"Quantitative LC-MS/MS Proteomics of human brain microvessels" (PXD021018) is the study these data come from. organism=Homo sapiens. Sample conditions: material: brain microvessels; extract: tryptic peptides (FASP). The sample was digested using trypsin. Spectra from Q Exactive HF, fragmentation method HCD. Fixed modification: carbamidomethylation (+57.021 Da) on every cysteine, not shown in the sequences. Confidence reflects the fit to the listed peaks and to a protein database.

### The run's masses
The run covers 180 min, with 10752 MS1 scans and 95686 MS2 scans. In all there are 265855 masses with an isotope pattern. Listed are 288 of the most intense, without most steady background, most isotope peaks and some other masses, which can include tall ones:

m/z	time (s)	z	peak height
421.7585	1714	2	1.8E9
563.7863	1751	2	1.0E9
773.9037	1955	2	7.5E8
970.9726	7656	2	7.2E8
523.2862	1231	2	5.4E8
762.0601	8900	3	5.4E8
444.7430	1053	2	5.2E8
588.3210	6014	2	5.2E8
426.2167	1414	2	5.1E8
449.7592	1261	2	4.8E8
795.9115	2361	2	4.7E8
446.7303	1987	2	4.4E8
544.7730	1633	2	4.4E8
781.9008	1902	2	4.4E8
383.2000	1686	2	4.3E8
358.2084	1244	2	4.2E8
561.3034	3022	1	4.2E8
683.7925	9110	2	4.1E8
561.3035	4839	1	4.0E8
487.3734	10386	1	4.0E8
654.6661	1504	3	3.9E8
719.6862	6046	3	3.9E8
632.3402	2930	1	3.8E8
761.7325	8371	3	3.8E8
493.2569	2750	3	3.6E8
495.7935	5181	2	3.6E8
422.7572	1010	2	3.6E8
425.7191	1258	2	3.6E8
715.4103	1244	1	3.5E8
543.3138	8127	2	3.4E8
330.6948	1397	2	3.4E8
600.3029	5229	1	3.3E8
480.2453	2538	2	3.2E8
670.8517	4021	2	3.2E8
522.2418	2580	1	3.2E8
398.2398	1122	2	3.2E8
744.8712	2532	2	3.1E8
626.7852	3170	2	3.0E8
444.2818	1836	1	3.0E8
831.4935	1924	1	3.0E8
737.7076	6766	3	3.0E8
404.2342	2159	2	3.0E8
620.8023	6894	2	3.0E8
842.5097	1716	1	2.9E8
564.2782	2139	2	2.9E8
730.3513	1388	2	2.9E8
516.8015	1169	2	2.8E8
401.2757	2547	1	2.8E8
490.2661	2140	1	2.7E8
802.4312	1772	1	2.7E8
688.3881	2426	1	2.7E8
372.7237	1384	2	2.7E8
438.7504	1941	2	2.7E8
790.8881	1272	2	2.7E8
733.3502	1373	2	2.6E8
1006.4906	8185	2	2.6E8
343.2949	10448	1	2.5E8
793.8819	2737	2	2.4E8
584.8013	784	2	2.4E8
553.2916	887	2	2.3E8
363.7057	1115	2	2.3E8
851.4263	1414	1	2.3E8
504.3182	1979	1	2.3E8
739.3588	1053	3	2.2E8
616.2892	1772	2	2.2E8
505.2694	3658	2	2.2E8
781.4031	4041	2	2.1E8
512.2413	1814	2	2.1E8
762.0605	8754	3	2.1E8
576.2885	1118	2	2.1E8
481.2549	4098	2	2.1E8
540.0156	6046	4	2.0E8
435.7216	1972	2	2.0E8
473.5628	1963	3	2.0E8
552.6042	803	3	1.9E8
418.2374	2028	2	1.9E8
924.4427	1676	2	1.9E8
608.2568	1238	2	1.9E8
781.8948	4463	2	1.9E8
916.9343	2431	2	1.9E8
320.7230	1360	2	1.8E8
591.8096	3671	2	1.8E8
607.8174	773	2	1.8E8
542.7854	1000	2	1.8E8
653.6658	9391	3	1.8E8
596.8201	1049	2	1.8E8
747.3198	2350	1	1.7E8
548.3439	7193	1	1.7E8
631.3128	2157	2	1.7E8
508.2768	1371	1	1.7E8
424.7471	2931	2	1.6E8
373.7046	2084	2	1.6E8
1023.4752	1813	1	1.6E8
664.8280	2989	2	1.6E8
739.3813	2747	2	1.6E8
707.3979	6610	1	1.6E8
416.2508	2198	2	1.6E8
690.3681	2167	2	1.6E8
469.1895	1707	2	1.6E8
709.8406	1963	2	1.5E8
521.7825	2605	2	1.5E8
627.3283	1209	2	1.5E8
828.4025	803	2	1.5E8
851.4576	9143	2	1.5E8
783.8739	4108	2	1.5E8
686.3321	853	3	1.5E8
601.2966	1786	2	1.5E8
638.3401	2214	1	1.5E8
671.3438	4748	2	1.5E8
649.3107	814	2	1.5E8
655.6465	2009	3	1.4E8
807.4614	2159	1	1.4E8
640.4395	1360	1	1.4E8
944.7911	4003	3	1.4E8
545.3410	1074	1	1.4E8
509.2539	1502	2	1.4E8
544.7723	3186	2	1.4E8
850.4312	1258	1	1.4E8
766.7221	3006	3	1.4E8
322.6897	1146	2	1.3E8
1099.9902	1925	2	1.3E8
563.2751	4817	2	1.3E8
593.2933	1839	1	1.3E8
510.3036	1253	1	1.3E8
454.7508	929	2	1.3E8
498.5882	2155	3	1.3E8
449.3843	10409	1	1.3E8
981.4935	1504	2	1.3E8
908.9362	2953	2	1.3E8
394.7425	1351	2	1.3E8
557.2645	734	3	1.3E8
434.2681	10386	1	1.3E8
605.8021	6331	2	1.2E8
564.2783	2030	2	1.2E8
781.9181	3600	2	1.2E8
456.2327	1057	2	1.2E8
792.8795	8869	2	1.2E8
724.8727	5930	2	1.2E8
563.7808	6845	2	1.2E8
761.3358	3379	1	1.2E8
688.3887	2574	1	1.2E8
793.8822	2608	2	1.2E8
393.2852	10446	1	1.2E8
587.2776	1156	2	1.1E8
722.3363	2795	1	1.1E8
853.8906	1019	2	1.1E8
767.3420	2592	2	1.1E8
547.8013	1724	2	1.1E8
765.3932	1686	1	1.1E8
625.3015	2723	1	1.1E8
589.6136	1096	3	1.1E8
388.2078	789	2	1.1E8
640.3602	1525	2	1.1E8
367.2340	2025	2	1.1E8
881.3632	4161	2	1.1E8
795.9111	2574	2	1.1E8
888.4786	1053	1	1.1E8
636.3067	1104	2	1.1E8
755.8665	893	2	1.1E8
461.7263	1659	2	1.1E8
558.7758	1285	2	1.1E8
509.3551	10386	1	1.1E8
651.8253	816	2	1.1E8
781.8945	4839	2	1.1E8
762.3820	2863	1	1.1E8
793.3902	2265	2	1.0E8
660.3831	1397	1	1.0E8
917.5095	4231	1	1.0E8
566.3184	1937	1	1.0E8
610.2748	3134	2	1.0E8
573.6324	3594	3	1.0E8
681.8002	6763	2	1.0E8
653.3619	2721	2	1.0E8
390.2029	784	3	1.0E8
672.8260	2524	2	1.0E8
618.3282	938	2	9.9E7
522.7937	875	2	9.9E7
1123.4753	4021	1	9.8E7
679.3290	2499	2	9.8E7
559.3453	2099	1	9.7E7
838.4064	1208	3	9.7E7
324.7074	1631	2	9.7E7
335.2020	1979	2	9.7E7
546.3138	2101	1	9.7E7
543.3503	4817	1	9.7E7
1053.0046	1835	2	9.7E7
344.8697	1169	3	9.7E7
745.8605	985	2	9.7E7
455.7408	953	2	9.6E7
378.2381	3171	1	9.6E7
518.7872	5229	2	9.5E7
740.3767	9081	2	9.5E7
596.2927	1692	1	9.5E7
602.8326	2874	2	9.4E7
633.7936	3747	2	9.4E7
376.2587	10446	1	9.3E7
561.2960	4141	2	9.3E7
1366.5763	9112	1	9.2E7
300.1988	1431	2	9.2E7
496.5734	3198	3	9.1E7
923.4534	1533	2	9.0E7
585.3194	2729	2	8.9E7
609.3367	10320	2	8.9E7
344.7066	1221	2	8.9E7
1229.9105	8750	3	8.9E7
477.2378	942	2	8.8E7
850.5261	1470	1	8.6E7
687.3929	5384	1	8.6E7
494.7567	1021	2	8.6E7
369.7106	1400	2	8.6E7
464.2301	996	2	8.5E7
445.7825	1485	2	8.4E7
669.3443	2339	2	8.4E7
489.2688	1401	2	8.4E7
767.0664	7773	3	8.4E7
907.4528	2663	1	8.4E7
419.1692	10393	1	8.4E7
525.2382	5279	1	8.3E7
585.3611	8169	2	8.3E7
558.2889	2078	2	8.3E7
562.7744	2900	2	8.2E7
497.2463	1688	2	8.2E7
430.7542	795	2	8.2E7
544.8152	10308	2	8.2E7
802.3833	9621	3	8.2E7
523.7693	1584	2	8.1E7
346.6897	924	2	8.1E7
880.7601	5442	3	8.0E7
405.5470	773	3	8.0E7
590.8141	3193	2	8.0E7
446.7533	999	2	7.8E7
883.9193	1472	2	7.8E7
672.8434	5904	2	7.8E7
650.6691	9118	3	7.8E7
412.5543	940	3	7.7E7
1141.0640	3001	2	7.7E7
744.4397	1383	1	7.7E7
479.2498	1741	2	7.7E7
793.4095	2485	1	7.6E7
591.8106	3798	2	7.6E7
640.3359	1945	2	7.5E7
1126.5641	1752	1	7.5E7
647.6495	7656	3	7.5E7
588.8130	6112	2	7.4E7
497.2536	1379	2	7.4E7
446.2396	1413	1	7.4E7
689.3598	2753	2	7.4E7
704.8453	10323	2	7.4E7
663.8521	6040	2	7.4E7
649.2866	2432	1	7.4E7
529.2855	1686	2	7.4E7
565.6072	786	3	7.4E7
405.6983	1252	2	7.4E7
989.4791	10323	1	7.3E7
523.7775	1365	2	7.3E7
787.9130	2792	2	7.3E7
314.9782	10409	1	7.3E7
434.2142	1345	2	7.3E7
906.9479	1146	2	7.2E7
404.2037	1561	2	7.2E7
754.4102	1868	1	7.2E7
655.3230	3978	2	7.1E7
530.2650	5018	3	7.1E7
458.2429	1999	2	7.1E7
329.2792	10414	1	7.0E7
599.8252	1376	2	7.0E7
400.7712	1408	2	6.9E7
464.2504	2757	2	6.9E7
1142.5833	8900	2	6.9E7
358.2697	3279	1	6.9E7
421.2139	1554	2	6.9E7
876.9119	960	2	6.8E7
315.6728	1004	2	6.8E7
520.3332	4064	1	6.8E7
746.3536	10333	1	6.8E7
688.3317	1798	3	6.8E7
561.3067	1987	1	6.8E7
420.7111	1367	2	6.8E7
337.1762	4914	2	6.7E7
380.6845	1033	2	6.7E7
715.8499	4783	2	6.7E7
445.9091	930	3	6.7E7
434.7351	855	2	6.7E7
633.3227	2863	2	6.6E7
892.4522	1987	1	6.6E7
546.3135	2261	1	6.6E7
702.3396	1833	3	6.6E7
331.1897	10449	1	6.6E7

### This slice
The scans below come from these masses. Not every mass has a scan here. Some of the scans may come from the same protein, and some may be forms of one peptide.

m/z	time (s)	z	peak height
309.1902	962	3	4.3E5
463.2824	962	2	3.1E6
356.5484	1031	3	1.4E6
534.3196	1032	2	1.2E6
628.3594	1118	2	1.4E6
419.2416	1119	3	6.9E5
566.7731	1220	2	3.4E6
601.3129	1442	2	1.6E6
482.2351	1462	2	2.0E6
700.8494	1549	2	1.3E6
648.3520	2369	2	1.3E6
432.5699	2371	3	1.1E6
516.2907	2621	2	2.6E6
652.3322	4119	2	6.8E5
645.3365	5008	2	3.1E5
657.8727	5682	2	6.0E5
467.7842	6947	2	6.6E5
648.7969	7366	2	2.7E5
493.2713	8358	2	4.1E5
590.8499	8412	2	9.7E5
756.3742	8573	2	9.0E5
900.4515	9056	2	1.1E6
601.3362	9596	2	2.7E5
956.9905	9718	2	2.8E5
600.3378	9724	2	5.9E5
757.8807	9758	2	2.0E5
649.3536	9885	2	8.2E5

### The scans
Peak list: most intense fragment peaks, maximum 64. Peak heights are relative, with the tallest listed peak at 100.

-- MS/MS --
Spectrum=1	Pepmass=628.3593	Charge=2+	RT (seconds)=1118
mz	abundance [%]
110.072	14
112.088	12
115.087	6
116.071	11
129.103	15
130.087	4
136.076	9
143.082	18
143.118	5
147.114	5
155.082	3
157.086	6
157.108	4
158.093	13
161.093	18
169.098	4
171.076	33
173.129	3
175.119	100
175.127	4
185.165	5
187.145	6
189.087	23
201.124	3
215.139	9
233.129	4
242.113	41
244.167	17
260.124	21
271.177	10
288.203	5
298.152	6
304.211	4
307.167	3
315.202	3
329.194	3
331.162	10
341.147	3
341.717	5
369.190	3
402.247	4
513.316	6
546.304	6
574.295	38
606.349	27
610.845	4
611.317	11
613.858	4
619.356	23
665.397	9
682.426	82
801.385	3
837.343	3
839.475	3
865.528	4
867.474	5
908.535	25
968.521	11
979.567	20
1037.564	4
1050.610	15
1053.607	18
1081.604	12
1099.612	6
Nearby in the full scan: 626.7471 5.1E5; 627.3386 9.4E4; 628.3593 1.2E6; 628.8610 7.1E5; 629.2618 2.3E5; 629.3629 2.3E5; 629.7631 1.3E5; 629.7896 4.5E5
Plausible peptides:
1. STAASRPPVTLR (confidence 99%)
Source protein: Poly(rC)-binding protein 1 (PCBP1, Q15365) (or a close relative)
Marked peaks: 112.088 immonium R-NH3; 115.087 internal AA-CO; 143.082 internal AA; 157.108 y1-H2O; 158.093 y1-NH3; 161.093 a2; 171.076 b2-H2O; 173.129 internal VT-CO; 175.119 y1; 187.145 internal TL-CO; 189.087 b2; 201.124 internal VT; 215.139 internal TL; 242.113 b3-H2O; 260.124 b3; 271.177 y2-NH3; 288.203 y2; 331.162 b4; 341.717 y6^2+; 546.304 a6; 574.295 b6; 619.356 precursor-H2O^2+; 665.397 y6-NH3; 682.426 y6; 839.475 a9; 867.474 b9; 908.535 y8-NH3; 968.521 b10; 979.567 y9-NH3; 1050.610 y10-NH3; 1053.607 a11; 1081.604 b11

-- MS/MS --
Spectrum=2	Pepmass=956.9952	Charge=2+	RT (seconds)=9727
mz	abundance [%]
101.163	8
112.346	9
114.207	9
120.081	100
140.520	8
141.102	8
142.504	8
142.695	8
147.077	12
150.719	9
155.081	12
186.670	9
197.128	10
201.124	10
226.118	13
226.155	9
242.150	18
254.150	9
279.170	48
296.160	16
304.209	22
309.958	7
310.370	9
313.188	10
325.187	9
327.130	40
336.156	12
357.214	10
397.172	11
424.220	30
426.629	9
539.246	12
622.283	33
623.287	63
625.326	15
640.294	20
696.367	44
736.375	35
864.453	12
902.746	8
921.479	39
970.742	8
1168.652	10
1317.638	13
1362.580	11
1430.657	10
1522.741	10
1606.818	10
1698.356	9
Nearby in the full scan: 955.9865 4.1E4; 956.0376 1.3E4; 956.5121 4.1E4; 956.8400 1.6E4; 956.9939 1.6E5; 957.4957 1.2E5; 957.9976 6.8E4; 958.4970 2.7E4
Plausible peptides:
1. ERIPEAPAGPPSDFGLFL (confidence 90%)
Source protein: Talin-1 (TLN1, Q9Y490)
Marked peaks: 120.081 immonium F; 226.118 internal PAG; 279.170 y2; 397.172 internal PPSD; 625.326 b5; 696.367 b6; 864.453 b8; 921.479 b9; 1317.638 b13

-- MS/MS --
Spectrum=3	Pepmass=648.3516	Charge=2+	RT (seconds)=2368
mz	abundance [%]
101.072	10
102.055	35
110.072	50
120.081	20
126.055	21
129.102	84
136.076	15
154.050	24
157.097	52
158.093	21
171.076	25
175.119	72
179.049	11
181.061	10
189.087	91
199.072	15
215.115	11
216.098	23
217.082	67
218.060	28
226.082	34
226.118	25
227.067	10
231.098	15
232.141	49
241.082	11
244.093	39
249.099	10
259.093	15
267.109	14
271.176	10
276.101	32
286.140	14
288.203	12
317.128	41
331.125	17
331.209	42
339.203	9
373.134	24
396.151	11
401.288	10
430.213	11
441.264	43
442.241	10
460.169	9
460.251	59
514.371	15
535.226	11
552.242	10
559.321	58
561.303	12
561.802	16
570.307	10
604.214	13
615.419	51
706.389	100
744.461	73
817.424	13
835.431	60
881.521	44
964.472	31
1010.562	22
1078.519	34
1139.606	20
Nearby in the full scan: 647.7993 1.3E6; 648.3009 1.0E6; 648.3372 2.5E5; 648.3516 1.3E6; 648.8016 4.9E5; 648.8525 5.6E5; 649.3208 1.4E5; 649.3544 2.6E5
Plausible peptides:
1. GVEEHETLLLR (confidence 99%)
Source protein: Talin-1 (TLN1, Q9Y490)
Marked peaks: 102.055 immonium E; 110.072 immonium H; 129.102 a2; 157.097 b2; 158.093 y1-NH3; 175.119 y1; 271.176 y2-NH3; 286.140 b3; 288.203 y2; 396.151 internal EEH; 401.288 y3; 441.264 y7^2+; 514.371 y4; 552.242 b5; 570.307 y9^2+; 615.419 y5; 744.461 y6; 881.521 y7; 1010.562 y8; 1139.606 y9

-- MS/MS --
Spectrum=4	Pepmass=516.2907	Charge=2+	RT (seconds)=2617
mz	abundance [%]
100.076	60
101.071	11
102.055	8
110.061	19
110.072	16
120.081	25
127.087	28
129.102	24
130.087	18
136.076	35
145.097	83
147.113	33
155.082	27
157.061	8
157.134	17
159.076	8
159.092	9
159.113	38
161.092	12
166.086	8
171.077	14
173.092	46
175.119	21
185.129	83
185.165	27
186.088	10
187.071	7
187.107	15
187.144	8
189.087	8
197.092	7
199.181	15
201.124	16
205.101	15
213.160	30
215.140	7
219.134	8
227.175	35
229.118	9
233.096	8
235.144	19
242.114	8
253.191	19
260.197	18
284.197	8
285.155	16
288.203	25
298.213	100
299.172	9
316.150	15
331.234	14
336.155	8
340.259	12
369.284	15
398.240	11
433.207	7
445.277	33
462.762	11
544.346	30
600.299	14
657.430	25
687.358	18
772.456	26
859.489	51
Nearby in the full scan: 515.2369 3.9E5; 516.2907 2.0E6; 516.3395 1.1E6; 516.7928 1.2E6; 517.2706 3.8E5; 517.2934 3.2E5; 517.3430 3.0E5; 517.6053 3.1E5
Plausible peptides:
1. ATSDLVNAIK (confidence 99%)
Source protein: Talin-1 (TLN1, Q9Y490)
Marked peaks: 129.102 y1-H2O; 130.087 y1-NH3; 145.097 a2; 147.113 y1; 155.082 b2-H2O; 173.092 b2; 242.114 b3-H2O; 260.197 y2; 285.155 internal VNA; 299.172 internal NAI; 316.150 internal SDL; 331.234 y3; 398.240 internal LVNA; 445.277 y4; 544.346 y5; 657.430 y6; 772.456 y7; 859.489 y8

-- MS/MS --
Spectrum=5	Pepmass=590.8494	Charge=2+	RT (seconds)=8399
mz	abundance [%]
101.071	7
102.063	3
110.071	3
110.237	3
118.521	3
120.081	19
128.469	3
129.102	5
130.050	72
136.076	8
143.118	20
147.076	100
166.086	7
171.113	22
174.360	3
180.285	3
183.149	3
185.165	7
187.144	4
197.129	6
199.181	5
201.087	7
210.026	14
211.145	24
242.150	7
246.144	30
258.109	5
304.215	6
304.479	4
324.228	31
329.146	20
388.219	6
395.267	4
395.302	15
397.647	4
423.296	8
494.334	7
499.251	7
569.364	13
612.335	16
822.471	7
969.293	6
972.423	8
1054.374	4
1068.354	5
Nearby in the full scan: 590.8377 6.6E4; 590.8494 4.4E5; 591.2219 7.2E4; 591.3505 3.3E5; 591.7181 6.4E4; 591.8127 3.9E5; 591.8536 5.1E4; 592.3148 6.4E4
Plausible peptides:
1. AVAEQIPLLVQ (confidence 99%)
Source protein: Talin-1 (TLN1, Q9Y490)
Marked peaks: 101.071 immonium Q; 130.050 y1-NH3; 143.118 a2; 147.076 y1; 171.113 b2; 183.149 internal IP-CO; 201.087 internal AE; 211.145 internal IP; 242.150 b3; 246.144 y2; 258.109 internal EQ; 324.228 internal IPL; 329.146 internal AEQ; 423.296 internal PLLV; 499.251 b5; 569.364 y5; 612.335 b6; 822.471 b8

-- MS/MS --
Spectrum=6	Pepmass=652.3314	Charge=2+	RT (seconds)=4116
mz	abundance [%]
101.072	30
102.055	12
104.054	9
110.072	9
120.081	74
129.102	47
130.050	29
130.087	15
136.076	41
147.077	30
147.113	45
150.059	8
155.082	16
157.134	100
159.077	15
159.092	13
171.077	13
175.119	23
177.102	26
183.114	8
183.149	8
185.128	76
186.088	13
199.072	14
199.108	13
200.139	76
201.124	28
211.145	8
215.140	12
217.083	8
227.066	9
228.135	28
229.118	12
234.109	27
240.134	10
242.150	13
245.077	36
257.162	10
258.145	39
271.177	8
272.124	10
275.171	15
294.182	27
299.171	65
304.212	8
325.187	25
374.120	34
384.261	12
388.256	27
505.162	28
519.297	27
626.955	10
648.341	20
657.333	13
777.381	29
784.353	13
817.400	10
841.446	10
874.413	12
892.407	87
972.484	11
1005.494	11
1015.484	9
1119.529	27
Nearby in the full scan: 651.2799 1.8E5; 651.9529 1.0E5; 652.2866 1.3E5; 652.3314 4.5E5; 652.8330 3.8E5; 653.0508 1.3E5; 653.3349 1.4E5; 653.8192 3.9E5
Plausible peptides:
1. LANIDEEMLQK (confidence 99%)
Source protein: Arginine--tRNA ligase, cytoplasmic (RARS1, P54136)
Marked peaks: 101.072 immonium Q; 102.055 immonium E; 104.054 immonium M; 129.102 y1-H2O; 130.087 y1-NH3; 147.113 y1; 157.134 a2; 185.128 b2; 257.162 y2-H2O; 258.145 y2-NH3; 271.177 a3; 275.171 y2; 299.171 b3; 374.120 internal DEE; 388.256 y3; 505.162 internal DEEM; 519.297 y4; 648.341 y5; 777.381 y6; 892.407 y7; 1005.494 y8; 1119.529 y9

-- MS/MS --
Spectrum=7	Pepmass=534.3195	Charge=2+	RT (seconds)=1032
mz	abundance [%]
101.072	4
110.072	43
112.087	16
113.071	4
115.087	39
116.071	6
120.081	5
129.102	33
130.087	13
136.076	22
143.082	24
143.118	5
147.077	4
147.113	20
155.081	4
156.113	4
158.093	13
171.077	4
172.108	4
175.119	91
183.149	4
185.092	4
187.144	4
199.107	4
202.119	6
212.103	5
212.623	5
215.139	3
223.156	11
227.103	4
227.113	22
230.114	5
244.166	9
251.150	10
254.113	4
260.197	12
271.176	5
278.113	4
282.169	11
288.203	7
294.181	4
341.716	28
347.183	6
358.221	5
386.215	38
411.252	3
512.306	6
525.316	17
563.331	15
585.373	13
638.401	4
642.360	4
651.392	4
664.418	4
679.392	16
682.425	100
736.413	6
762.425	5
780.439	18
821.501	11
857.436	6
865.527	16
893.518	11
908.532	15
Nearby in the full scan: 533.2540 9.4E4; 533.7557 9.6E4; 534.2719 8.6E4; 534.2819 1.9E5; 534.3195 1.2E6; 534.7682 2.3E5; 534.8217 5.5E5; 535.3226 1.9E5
Relative to scan 1, the neutral mass is about 188.08 Da lighter. Shared peaks include that scan's y1, y2, y6 and y6^2+. Moved by the same mass: that scan's b4 to 143.082 (b2 here), b6 to 386.215 (b4 here), b9 to 679.392 (b7 here), b10 to 780.439 (b8 here), b11 to 893.518 (b9 here).
Plausible peptides:
1. AASRPPVTLR (confidence 99%)
Source protein: Poly(rC)-binding protein 1 (PCBP1, Q15365) (or a close relative)
Marked peaks: 112.087 immonium R-NH3; 115.087 a2; 143.082 b2; 158.093 y1-NH3; 175.119 y1; 187.144 internal TL-CO; 202.119 a3; 212.103 b3-H2O; 215.139 internal TL; 230.114 b3; 271.176 y2-NH3; 288.203 y2; 294.181 internal PPV; 341.716 y6^2+; 358.221 a4; 386.215 b4; 411.252 y7-NH3^2+; 525.316 precursor-H2O^2+; 585.373 y5; 651.392 a7; 664.418 y6-H2O; 679.392 b7; 682.425 y6; 762.425 b8-H2O; 780.439 b8; 821.501 y7-NH3; 865.527 a9; 893.518 b9; 908.532 y8-NH3

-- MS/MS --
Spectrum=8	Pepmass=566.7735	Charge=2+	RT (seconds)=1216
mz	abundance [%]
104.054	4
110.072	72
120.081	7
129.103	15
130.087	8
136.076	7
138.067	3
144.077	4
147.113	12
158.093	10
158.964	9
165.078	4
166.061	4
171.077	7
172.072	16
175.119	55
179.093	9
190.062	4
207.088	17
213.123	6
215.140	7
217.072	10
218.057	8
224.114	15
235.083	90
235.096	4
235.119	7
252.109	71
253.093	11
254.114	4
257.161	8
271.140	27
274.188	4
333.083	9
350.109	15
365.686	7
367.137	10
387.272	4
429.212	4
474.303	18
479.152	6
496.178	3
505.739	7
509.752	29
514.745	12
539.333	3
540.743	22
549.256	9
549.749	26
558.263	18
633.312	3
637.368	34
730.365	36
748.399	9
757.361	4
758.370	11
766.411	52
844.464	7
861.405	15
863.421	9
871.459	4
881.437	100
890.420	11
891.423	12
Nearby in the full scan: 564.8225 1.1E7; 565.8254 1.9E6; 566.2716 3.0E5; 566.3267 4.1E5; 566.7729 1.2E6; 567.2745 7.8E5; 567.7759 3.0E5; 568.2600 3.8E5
Plausible peptides:
1. NHDEYSLVR (confidence 99%)
Source protein: Talin-1 (TLN1, Q9Y490)
Marked peaks: 110.072 immonium H; 136.076 immonium Y; 158.093 y1-NH3; 175.119 y1; 224.114 a2; 235.083 b2-NH3; 252.109 b2; 253.093 internal HD; 257.161 y2-NH3; 274.188 y2; 350.109 b3-NH3; 367.137 b3; 387.272 y3; 474.303 y4; 479.152 b4-NH3; 496.178 b4; 509.752 y8^2+; 558.263 precursor-NH3^2+; 637.368 y5; 748.399 y6-H2O; 766.411 y6; 863.421 y7-H2O; 881.437 y7

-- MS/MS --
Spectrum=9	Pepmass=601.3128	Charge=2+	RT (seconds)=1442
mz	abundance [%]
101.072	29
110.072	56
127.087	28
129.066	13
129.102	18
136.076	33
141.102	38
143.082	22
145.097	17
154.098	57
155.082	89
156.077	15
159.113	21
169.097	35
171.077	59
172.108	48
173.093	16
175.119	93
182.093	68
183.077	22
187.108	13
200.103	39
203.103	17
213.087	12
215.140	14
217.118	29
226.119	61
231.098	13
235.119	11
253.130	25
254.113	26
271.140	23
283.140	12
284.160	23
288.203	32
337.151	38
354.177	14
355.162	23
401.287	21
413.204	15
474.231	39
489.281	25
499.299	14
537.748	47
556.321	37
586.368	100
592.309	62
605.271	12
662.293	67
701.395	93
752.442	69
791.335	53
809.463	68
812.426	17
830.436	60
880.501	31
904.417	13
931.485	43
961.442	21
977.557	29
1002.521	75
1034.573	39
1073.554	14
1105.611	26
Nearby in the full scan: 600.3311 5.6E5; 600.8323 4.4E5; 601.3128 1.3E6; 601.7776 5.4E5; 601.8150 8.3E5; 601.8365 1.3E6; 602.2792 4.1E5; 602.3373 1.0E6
Plausible peptides:
1. QAATEDGQLLR (confidence 99%)
Source protein: Talin-1 (TLN1, Q9Y490)
Marked peaks: 101.072 a1; 143.082 internal AA; 145.097 internal AT-CO; 155.082 internal AT-H2O; 172.108 a2; 173.093 internal AT; 175.119 y1; 182.093 b2-H2O; 183.077 b2-NH3; 200.103 b2; 203.103 internal TE-CO; 213.087 internal TE-H2O; 231.098 internal TE; 253.130 b3-H2O; 254.113 b3-NH3; 271.140 b3; 288.203 y2; 354.177 b4-H2O; 355.162 b4-NH3; 401.287 y3; 586.368 y5; 592.309 precursor-H2O^2+; 701.395 y6; 812.426 y7-H2O; 830.436 y7; 931.485 y8; 1002.521 y9; 1073.554 y10

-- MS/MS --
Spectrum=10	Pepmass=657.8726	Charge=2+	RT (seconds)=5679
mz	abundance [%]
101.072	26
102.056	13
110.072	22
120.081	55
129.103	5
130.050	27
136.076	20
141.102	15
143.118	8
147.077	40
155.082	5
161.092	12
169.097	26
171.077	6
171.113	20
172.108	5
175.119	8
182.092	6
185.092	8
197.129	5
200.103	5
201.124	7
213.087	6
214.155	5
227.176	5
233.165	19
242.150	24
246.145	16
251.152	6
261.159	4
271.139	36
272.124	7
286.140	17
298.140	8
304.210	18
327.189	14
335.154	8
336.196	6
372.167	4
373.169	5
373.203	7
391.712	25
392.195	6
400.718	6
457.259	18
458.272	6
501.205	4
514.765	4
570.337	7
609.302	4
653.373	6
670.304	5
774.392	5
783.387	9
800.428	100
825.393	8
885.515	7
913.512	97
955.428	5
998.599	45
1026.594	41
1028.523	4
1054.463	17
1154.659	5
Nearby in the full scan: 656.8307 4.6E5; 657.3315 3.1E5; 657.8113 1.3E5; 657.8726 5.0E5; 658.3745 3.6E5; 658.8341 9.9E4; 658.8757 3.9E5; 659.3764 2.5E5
Plausible peptides:
1. RVAGSVTELIQAA (confidence 99%)
Source protein: Talin-1 (TLN1, Q9Y490)
Marked peaks: 101.072 immonium Q; 102.056 immonium E; 161.092 y2; 271.139 y3-H2O; 272.124 y3-NH3; 327.189 b7-H2O^2+; 336.196 b7^2+; 391.712 b8-H2O^2+; 400.718 b8^2+; 457.259 b9^2+; 570.337 b6; 653.373 b7-H2O; 800.428 b8; 885.515 a9; 913.512 b9; 998.599 a10; 1026.594 b10; 1154.659 b11

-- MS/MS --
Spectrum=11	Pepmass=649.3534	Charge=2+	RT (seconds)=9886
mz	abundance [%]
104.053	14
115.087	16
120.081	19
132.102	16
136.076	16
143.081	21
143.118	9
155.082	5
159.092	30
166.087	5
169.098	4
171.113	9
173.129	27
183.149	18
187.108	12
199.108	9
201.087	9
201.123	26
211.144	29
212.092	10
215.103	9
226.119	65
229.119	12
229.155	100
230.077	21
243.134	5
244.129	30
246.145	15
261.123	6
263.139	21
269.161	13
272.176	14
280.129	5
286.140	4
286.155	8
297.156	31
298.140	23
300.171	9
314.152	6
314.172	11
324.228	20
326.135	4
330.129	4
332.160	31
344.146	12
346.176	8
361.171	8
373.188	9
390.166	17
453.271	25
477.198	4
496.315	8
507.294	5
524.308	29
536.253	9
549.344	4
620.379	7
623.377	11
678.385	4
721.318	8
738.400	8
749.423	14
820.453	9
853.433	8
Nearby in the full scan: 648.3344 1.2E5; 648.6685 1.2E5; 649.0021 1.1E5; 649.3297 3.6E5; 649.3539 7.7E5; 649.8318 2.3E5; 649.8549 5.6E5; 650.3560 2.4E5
Plausible peptides:
1. AATAPLLEAVDNL (confidence 85%)
Source protein: Talin-1 (TLN1, Q9Y490)
Marked peaks: 115.087 a2; 132.102 y1; 143.081 b2; 226.119 b3-H2O; 229.119 y2-NH3; 244.129 b3; 246.145 y2; 286.140 internal AVD; 297.156 b4-H2O; 314.172 internal LEA; 324.228 internal PLL; 344.146 y3-NH3; 361.171 y3; 453.271 internal PLLE; 507.294 b6-H2O; 524.308 internal PLLEA; 620.379 b7-H2O; 623.377 internal PLLEAV; 749.423 b8-H2O; 820.453 b9-H2O

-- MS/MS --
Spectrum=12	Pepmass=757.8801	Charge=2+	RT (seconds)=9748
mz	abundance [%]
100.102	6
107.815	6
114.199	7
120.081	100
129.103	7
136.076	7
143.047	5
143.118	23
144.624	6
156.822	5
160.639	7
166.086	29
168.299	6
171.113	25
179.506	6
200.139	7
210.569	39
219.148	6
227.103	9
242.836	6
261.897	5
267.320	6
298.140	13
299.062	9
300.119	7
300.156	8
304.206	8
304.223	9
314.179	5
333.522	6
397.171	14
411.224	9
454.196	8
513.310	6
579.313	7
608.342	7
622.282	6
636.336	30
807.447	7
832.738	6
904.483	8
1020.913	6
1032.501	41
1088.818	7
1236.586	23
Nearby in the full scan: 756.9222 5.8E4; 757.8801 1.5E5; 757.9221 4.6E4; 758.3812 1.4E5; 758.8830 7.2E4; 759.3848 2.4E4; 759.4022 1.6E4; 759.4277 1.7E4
Plausible peptides:
1. IPEAPAGPPSDFGLF (confidence 90%)
Source protein: Talin-1 (TLN1, Q9Y490)
Marked peaks: 120.081 immonium F; 143.118 internal GL-CO; 166.086 y1; 171.113 internal GL; 227.103 internal PE; 298.140 internal PEA; 300.119 internal PSD; 397.171 internal PPSD; 411.224 b4; 579.313 b6; 608.342 a7; 636.336 b7; 1032.501 b11; 1236.586 b13

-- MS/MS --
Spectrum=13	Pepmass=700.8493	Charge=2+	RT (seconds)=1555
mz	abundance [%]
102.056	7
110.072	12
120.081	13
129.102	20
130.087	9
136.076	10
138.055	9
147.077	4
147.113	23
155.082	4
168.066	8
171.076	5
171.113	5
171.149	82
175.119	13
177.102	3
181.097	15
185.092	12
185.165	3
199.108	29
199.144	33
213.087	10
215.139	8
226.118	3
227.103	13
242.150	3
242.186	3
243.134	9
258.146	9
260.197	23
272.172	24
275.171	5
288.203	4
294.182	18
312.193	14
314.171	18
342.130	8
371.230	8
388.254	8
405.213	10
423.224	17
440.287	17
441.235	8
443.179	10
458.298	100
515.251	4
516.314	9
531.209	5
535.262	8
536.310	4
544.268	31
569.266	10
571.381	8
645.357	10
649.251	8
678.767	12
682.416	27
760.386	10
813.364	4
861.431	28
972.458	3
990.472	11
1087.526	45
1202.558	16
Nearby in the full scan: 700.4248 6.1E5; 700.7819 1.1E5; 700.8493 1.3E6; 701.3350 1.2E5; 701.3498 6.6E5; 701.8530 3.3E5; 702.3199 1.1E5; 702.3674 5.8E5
Plausible peptides:
1. VVDPETDEQLQK (confidence 99%)
Source protein: Na(+)/H(+) exchange regulatory cofactor NHE-RF1 (NHERF1, O14745)
Marked peaks: 102.056 immonium E; 129.102 y1-H2O; 130.087 y1-NH3; 147.113 y1; 171.149 a2; 199.144 b2; 258.146 y2-NH3; 275.171 y2; 314.171 b3; 342.130 internal DPE; 371.230 y3-NH3; 388.254 y3; 443.179 internal DPET; 516.314 y4; 535.262 y9-H2O^2+; 544.268 y9^2+; 645.357 y5; 760.386 y6; 861.431 y7; 972.458 y8-H2O; 990.472 y8; 1087.526 y9; 1202.558 y10

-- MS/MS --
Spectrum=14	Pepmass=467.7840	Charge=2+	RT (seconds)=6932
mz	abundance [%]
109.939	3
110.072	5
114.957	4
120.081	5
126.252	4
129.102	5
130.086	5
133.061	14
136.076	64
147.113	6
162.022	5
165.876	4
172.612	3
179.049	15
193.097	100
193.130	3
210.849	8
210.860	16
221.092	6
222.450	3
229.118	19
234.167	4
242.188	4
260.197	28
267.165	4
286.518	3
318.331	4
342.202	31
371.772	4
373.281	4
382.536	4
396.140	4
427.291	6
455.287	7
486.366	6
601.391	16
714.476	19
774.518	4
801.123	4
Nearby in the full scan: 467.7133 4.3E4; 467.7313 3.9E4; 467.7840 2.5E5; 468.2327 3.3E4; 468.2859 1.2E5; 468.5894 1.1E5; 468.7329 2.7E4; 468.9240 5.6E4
Plausible peptides:
1. GYIDIILK (confidence 99%)
Source protein: Talin-1 (TLN1, Q9Y490) (or a close relative)
Marked peaks: 129.102 y1-H2O; 130.086 y1-NH3; 136.076 immonium Y; 147.113 y1; 193.097 a2; 221.092 b2; 229.118 internal ID; 242.188 y2-H2O; 260.197 y2; 342.202 internal IDI; 373.281 y3; 455.287 internal IDII; 486.366 y4; 601.391 y5; 714.476 y6

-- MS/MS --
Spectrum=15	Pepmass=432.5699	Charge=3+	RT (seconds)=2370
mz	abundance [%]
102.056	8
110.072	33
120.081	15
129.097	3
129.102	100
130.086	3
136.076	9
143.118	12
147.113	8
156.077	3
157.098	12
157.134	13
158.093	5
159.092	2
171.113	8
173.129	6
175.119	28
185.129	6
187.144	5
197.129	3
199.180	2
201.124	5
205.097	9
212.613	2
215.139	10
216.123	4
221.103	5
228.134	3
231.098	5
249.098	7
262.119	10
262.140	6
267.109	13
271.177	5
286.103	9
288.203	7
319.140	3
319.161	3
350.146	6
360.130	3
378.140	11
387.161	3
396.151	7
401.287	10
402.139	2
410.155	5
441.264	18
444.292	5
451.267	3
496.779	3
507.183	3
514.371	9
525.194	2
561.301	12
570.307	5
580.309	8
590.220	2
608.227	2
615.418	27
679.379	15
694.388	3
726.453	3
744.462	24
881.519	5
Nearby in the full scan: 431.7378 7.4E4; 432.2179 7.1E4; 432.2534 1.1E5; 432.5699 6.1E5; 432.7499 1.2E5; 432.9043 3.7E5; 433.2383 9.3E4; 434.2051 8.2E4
Same neutral mass as scan 3, in a different charge state and at about the same time. The peaks in common include that scan's y2, y3, y4, y5, y6, y7, y7^2+ and y9^2+.
Plausible peptides:
1. GVEEHETLLLR (confidence 99%)
Source protein: Talin-1 (TLN1, Q9Y490)
Marked peaks: 102.056 immonium E; 110.072 immonium H; 129.102 a2; 157.098 b2; 158.093 y1-NH3; 175.119 y1; 187.144 internal TL-CO; 197.129 internal TL-H2O; 215.139 internal TL; 231.098 internal ET; 249.098 internal EH-H2O; 267.109 internal EH; 271.177 y2-NH3; 288.203 y2; 378.140 internal EEH-H2O; 396.151 internal EEH; 401.287 y3; 441.264 y7^2+; 496.779 y8-H2O^2+; 514.371 y4; 525.194 internal EEHE; 561.301 b10^2+; 570.307 y9^2+; 615.418 y5; 726.453 y6-H2O; 744.462 y6; 881.519 y7

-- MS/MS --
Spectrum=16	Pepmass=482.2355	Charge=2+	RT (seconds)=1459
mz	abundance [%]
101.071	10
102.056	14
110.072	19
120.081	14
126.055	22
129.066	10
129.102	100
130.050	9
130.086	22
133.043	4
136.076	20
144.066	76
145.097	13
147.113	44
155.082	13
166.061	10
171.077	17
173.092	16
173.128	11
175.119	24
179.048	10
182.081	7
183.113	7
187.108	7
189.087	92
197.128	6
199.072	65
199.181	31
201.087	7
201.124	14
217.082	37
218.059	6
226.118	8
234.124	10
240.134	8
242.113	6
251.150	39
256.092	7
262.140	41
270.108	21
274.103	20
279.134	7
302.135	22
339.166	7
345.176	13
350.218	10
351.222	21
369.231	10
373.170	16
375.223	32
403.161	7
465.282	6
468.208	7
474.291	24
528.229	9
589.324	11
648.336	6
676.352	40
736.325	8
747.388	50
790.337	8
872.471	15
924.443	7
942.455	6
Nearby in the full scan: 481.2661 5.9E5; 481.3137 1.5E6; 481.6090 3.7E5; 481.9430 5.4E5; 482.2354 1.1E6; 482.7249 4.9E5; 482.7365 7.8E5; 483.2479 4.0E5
Plausible peptides:
1. DTASDVLDK (confidence 99%)
Source protein: Talin-1 (TLN1, Q9Y490)
Marked peaks: 129.102 y1-H2O; 130.086 y1-NH3; 147.113 y1; 189.087 a2; 199.072 b2-H2O; 217.082 b2; 256.092 internal ASD-H2O; 262.140 y2; 270.108 b3-H2O; 274.103 internal ASD; 302.135 internal SDV; 373.170 internal ASDV; 375.223 y3; 474.291 y4; 589.324 y5; 676.352 y6; 747.388 y7

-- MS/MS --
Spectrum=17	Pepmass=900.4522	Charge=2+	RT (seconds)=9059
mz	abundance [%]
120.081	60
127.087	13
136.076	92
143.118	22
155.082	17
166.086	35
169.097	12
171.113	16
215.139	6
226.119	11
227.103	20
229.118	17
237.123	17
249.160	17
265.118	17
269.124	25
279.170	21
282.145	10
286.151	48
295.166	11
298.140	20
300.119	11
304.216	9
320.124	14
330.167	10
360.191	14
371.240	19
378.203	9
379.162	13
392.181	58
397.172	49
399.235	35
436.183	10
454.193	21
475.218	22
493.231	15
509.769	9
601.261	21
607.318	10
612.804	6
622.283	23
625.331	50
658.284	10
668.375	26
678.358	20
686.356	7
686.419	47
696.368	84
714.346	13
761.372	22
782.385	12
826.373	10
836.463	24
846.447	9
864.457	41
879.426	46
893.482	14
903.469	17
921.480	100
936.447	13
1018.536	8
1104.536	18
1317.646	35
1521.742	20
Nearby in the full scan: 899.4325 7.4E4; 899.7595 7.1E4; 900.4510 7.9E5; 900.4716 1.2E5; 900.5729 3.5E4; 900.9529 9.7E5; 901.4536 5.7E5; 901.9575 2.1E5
Against scan 2, the neutral mass is about 113.09 Da lighter. The peaks in common include scan 2's b5, b6, b8, b9 and b13. Shifted by that mass: that scan's y2 to 166.086 (y1 here).
Plausible peptides:
1. ERIPEAPAGPPSDFGLF (confidence 99%)
Source protein: Talin-1 (TLN1, Q9Y490)
Marked peaks: 120.081 immonium F; 127.087 internal GP-CO; 143.118 internal GL-CO; 155.082 internal GP; 166.086 y1; 169.097 internal AP; 171.113 internal GL; 226.119 internal PAG; 227.103 internal PE; 269.124 b2-NH3; 279.170 y2; 282.145 internal PPS; 286.151 b2; 298.140 internal PEA; 300.119 internal PSD; 320.124 internal DFG; 371.240 a3; 397.172 internal PPSD; 399.235 b3; 509.769 b10^2+; 601.261 internal PPSDFG; 607.318 b5-H2O; 625.331 b5; 668.375 a6; 678.358 b6-H2O; 696.368 b6; 761.372 b15^2+; 836.463 a8; 846.447 b8-H2O; 864.457 b8; 879.426 y8; 893.482 a9; 903.469 b9-H2O; 921.480 b9; 936.447 y9; 1018.536 b10; 1104.536 y11; 1317.646 b13; 1521.742 b15

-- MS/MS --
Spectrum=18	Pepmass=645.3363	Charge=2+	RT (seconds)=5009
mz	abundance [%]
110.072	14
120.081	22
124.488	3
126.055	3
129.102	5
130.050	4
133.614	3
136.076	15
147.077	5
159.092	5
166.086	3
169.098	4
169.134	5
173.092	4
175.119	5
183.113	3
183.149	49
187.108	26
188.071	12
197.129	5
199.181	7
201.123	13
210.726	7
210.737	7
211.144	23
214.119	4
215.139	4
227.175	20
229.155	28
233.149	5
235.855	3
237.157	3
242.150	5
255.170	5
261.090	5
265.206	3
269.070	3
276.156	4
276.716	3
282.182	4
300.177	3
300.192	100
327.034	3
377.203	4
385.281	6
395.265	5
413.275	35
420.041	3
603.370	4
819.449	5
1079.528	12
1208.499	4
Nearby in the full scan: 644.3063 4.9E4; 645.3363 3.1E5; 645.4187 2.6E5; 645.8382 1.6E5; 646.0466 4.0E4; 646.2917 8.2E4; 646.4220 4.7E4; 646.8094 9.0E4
Plausible peptides:
1. PLMESELLTEK (confidence 75%)
Source protein: Intersectin-1 (ITSN1, Q15811), if the peptide is right
Marked peaks: 129.102 y1-H2O; 183.149 a2; 211.144 b2; 276.156 y2; 377.203 y3; 603.370 y5; 819.449 y7; 1079.528 y9

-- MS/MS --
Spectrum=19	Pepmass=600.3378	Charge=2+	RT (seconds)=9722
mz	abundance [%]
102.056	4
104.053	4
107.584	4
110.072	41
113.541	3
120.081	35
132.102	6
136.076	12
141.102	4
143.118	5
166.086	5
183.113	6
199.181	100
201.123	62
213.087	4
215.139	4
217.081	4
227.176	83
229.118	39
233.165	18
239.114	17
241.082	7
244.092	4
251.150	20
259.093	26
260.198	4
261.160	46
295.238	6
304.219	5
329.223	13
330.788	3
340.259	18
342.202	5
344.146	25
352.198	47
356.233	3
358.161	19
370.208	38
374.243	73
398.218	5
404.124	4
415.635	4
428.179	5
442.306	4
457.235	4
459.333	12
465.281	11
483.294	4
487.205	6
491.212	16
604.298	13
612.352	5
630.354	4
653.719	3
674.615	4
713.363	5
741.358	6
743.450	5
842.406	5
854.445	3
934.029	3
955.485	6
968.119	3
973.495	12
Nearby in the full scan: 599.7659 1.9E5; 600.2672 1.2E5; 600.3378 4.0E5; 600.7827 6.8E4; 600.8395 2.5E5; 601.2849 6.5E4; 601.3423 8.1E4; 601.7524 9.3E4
Plausible peptides:
1. ILDDLFLHTL (confidence 99%)
Source protein: Arginine--tRNA ligase, cytoplasmic (RARS1, P54136)
Marked peaks: 110.072 immonium H; 120.081 immonium F; 132.102 y1; 199.181 a2; 201.123 internal LD-CO; 215.139 y2-H2O; 227.176 b2; 229.118 internal LD; 233.165 internal LF-CO; 239.114 internal HT; 251.150 internal LH; 261.160 internal LF; 342.202 b3; 344.146 internal LDD; 352.198 y3-H2O; 370.208 y3; 374.243 internal LFL; 398.218 internal FLH; 457.235 b4; 465.281 y4-H2O; 483.294 y4; 491.212 internal DDLF; 612.352 y5-H2O; 630.354 y5; 743.450 y6; 955.485 y8-H2O; 973.495 y8

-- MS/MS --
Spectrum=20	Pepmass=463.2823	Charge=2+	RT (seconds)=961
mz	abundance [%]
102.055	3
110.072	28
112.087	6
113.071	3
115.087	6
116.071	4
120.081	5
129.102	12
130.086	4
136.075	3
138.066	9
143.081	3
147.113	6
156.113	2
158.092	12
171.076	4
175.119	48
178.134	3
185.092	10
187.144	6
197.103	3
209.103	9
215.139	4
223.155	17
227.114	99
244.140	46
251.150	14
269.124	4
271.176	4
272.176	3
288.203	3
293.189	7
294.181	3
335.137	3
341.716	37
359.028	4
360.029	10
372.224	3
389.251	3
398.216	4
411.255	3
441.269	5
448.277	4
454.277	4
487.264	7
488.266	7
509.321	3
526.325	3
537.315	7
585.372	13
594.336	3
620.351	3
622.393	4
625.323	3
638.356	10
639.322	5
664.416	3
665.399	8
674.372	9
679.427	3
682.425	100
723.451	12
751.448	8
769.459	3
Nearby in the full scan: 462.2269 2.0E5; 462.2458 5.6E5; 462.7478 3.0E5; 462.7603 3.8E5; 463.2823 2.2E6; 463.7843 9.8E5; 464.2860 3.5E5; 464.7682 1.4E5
Compared with scan 7, this peptide measures about 142.07 Da lighter. The peaks in common include that scan's y1, y2, y5, y6 and y6^2+. Shifted by that mass: scan 7's b4 to 244.140 (b2 here), b7 to 537.315 (b5 here), b8 to 638.356 (b6 here), b9 to 751.448 (b7 here).
Plausible peptides:
1. SRPPVTLR (confidence 98%)
Source protein: Poly(rC)-binding protein 1 (PCBP1, Q15365) (or a close relative)
Marked peaks: 112.087 immonium R-NH3; 158.092 y1-NH3; 175.119 y1; 187.144 internal TL-CO; 215.139 internal TL; 227.114 b2-NH3; 244.140 b2; 271.176 y2-NH3; 288.203 y2; 293.189 y5^2+; 294.181 internal PPV; 341.716 y6^2+; 372.224 y3-NH3; 389.251 y3; 411.255 y7-NH3^2+; 454.277 precursor-H2O^2+; 509.321 a5; 537.315 b5; 585.372 y5; 620.351 b6-H2O; 638.356 b6; 664.416 y6-H2O; 665.399 y6-NH3; 682.425 y6; 723.451 a7; 751.448 b7

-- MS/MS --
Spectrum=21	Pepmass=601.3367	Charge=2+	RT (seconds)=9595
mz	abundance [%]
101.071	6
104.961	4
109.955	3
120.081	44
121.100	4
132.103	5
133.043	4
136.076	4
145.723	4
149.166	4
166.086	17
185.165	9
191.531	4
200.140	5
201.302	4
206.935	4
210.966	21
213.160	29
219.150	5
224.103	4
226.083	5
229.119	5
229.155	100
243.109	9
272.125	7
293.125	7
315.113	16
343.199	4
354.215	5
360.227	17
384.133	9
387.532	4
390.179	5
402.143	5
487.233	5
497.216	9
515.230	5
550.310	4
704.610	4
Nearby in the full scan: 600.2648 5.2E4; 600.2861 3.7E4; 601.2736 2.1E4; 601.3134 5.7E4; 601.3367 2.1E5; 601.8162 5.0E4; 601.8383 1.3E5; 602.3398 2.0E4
Plausible peptides:
1. IVFVPGCSIPL (confidence 40%)
Source protein: Arginine--tRNA ligase, cytoplasmic (RARS1, P54136), if the peptide is right
Marked peaks: 120.081 immonium F; 132.103 y1; 133.043 immonium C(cam); 185.165 a2; 213.160 b2; 229.155 y2; 315.113 internal PGC; 360.227 b3; 402.143 internal PGCS; 515.230 internal PGCSI

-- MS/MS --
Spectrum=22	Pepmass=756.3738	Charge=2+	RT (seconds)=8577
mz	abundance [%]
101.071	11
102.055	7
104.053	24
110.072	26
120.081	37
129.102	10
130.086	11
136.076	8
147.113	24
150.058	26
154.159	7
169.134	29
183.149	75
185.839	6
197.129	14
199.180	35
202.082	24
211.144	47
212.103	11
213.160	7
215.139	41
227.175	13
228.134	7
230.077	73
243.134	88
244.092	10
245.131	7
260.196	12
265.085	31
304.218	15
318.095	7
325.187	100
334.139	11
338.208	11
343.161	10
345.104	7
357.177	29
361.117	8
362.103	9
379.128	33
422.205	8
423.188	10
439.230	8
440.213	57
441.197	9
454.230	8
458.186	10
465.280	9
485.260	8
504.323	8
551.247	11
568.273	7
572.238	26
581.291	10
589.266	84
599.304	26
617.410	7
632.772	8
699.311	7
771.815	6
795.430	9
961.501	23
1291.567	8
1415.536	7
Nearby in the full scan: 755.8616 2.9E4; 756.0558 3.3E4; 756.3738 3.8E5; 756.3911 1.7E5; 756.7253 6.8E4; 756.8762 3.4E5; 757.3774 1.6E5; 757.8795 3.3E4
Plausible peptides:
1. ELLENPVQPINDM (confidence 99%)
Source protein: Talin-1 (TLN1, Q9Y490)
Marked peaks: 101.071 immonium Q; 102.055 a1; 104.053 immonium M; 150.058 y1; 215.139 a2; 243.134 b2; 265.085 y2; 325.187 internal PVQ; 338.208 b3-H2O; 343.161 internal IND; 357.177 internal LEN; 361.117 y3-H2O; 362.103 y3-NH3; 379.128 y3; 439.230 internal NPVQ; 440.213 internal ENPV; 454.230 internal LENP; 485.260 b4; 572.238 y5-NH3; 581.291 b5-H2O; 589.266 y5; 599.304 b5; 699.311 y6-H2O; 795.430 b7

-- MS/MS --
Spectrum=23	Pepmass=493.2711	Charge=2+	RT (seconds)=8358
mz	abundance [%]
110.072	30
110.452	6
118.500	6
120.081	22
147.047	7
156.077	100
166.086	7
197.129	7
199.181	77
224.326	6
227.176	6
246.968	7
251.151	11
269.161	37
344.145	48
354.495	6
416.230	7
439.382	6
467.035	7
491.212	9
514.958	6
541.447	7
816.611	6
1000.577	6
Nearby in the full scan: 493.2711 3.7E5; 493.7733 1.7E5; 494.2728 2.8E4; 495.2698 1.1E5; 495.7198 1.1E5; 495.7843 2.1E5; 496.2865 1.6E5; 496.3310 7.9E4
Against scan 19, this peptide measures about 214.13 Da lighter. Recurring here: scan 19's b2. Shifted by that mass: scan 19's y3 to 156.077 (y1 here), y4 to 269.161 (y2 here), y5 to 416.230 (y3 here).
Plausible peptides:
1. ILDDLFLH (confidence 95%)
Source protein: Arginine--tRNA ligase, cytoplasmic (RARS1, P54136)
Marked peaks: 110.072 immonium H; 120.081 immonium F; 156.077 y1; 199.181 a2; 227.176 b2; 251.151 y2-H2O; 269.161 y2; 344.145 internal LDD; 416.230 y3; 491.212 internal DDLF

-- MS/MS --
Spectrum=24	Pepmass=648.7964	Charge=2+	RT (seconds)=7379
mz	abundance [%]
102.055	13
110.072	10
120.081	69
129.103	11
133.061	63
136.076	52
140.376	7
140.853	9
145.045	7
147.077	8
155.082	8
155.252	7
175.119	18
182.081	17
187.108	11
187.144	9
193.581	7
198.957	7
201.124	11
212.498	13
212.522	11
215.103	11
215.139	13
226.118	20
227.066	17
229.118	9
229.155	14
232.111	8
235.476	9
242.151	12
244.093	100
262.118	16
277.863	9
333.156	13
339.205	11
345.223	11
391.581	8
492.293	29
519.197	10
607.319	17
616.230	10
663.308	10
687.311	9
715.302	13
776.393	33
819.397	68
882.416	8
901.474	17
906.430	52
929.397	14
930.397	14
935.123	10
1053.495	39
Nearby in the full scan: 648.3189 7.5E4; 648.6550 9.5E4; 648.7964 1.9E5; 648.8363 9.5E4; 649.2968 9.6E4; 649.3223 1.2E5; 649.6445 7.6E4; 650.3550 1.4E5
Plausible peptides:
1. DQFSPDDFLGR (confidence 99%)
Source protein: Intersectin-1 (ITSN1, Q15811) (or a close relative)
Marked peaks: 120.081 immonium F; 175.119 y1; 227.066 b2-NH3; 244.093 b2; 345.223 y3; 492.293 y4; 607.319 y5; 819.397 y7; 906.430 y8; 1053.495 y9

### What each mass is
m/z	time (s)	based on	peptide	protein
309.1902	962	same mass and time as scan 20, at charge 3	SRPPVTLR	PCBP1 (or a close relative)
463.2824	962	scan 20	SRPPVTLR	PCBP1 (or a close relative)
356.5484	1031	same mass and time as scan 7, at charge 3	AASRPPVTLR	PCBP1 (or a close relative)
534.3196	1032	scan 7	AASRPPVTLR	PCBP1 (or a close relative)
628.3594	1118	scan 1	STAASRPPVTLR	PCBP1 (or a close relative)
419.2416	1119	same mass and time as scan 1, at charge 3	STAASRPPVTLR	PCBP1 (or a close relative)
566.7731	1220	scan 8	NHDEYSLVR	TLN1
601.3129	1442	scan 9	QAATEDGQLLR	TLN1
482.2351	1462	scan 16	DTASDVLDK	TLN1
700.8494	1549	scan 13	VVDPETDEQLQK	NHERF1
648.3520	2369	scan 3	GVEEHETLLLR	TLN1
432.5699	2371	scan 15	GVEEHETLLLR	TLN1
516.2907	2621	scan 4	ATSDLVNAIK	TLN1
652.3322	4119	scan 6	LANIDEEMLQK	RARS1
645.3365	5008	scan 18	PLMESELLTEK (uncertain)	ITSN1, if the peptide is right
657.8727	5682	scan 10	RVAGSVTELIQAA	TLN1
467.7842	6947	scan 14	GYIDIILK	TLN1 (or a close relative)
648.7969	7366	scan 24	DQFSPDDFLGR	ITSN1 (or a close relative)
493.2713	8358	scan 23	ILDDLFLH	RARS1
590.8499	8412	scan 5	AVAEQIPLLVQ	TLN1
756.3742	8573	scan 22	ELLENPVQPINDM	TLN1
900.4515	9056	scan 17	ERIPEAPAGPPSDFGLF	TLN1
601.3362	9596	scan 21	IVFVPGCSIPL (only a guess)	RARS1, if the peptide is right
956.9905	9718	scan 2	ERIPEAPAGPPSDFGLFL	TLN1
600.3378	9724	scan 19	ILDDLFLHTL	RARS1
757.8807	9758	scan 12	IPEAPAGPPSDFGLF	TLN1
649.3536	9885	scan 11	AATAPLLEAVDNL	TLN1

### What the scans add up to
- Scans 1, 7 and 20: 3 peptides of Poly(rC)-binding protein 1 (PCBP1, Q15365). These scans cover residues 90-101 of its 356 residues. Each could also come from a close relative.
- Scans 2, 3, 4, 5, 8, 9, 10, 11, 12, 14, 15, 16, 17 and 22: 13 peptides of Talin-1 (TLN1, Q9Y490). These scans cover residues 34-51, 123-131, 184-194, 394-401, 755-765, 832-841, 958-968, 1153-1161, 1375-1387, 1560-1572 and 2275-2287 of its 2541 residues. 1 of the peptides could also come from a close relative.
- Scans 6, 19 and 23: 3 peptides of Arginine--tRNA ligase, cytoplasmic (RARS1, P54136). These scans cover residues 547-557 and 588-597 of its 660 residues. Scan 21 may belong here too.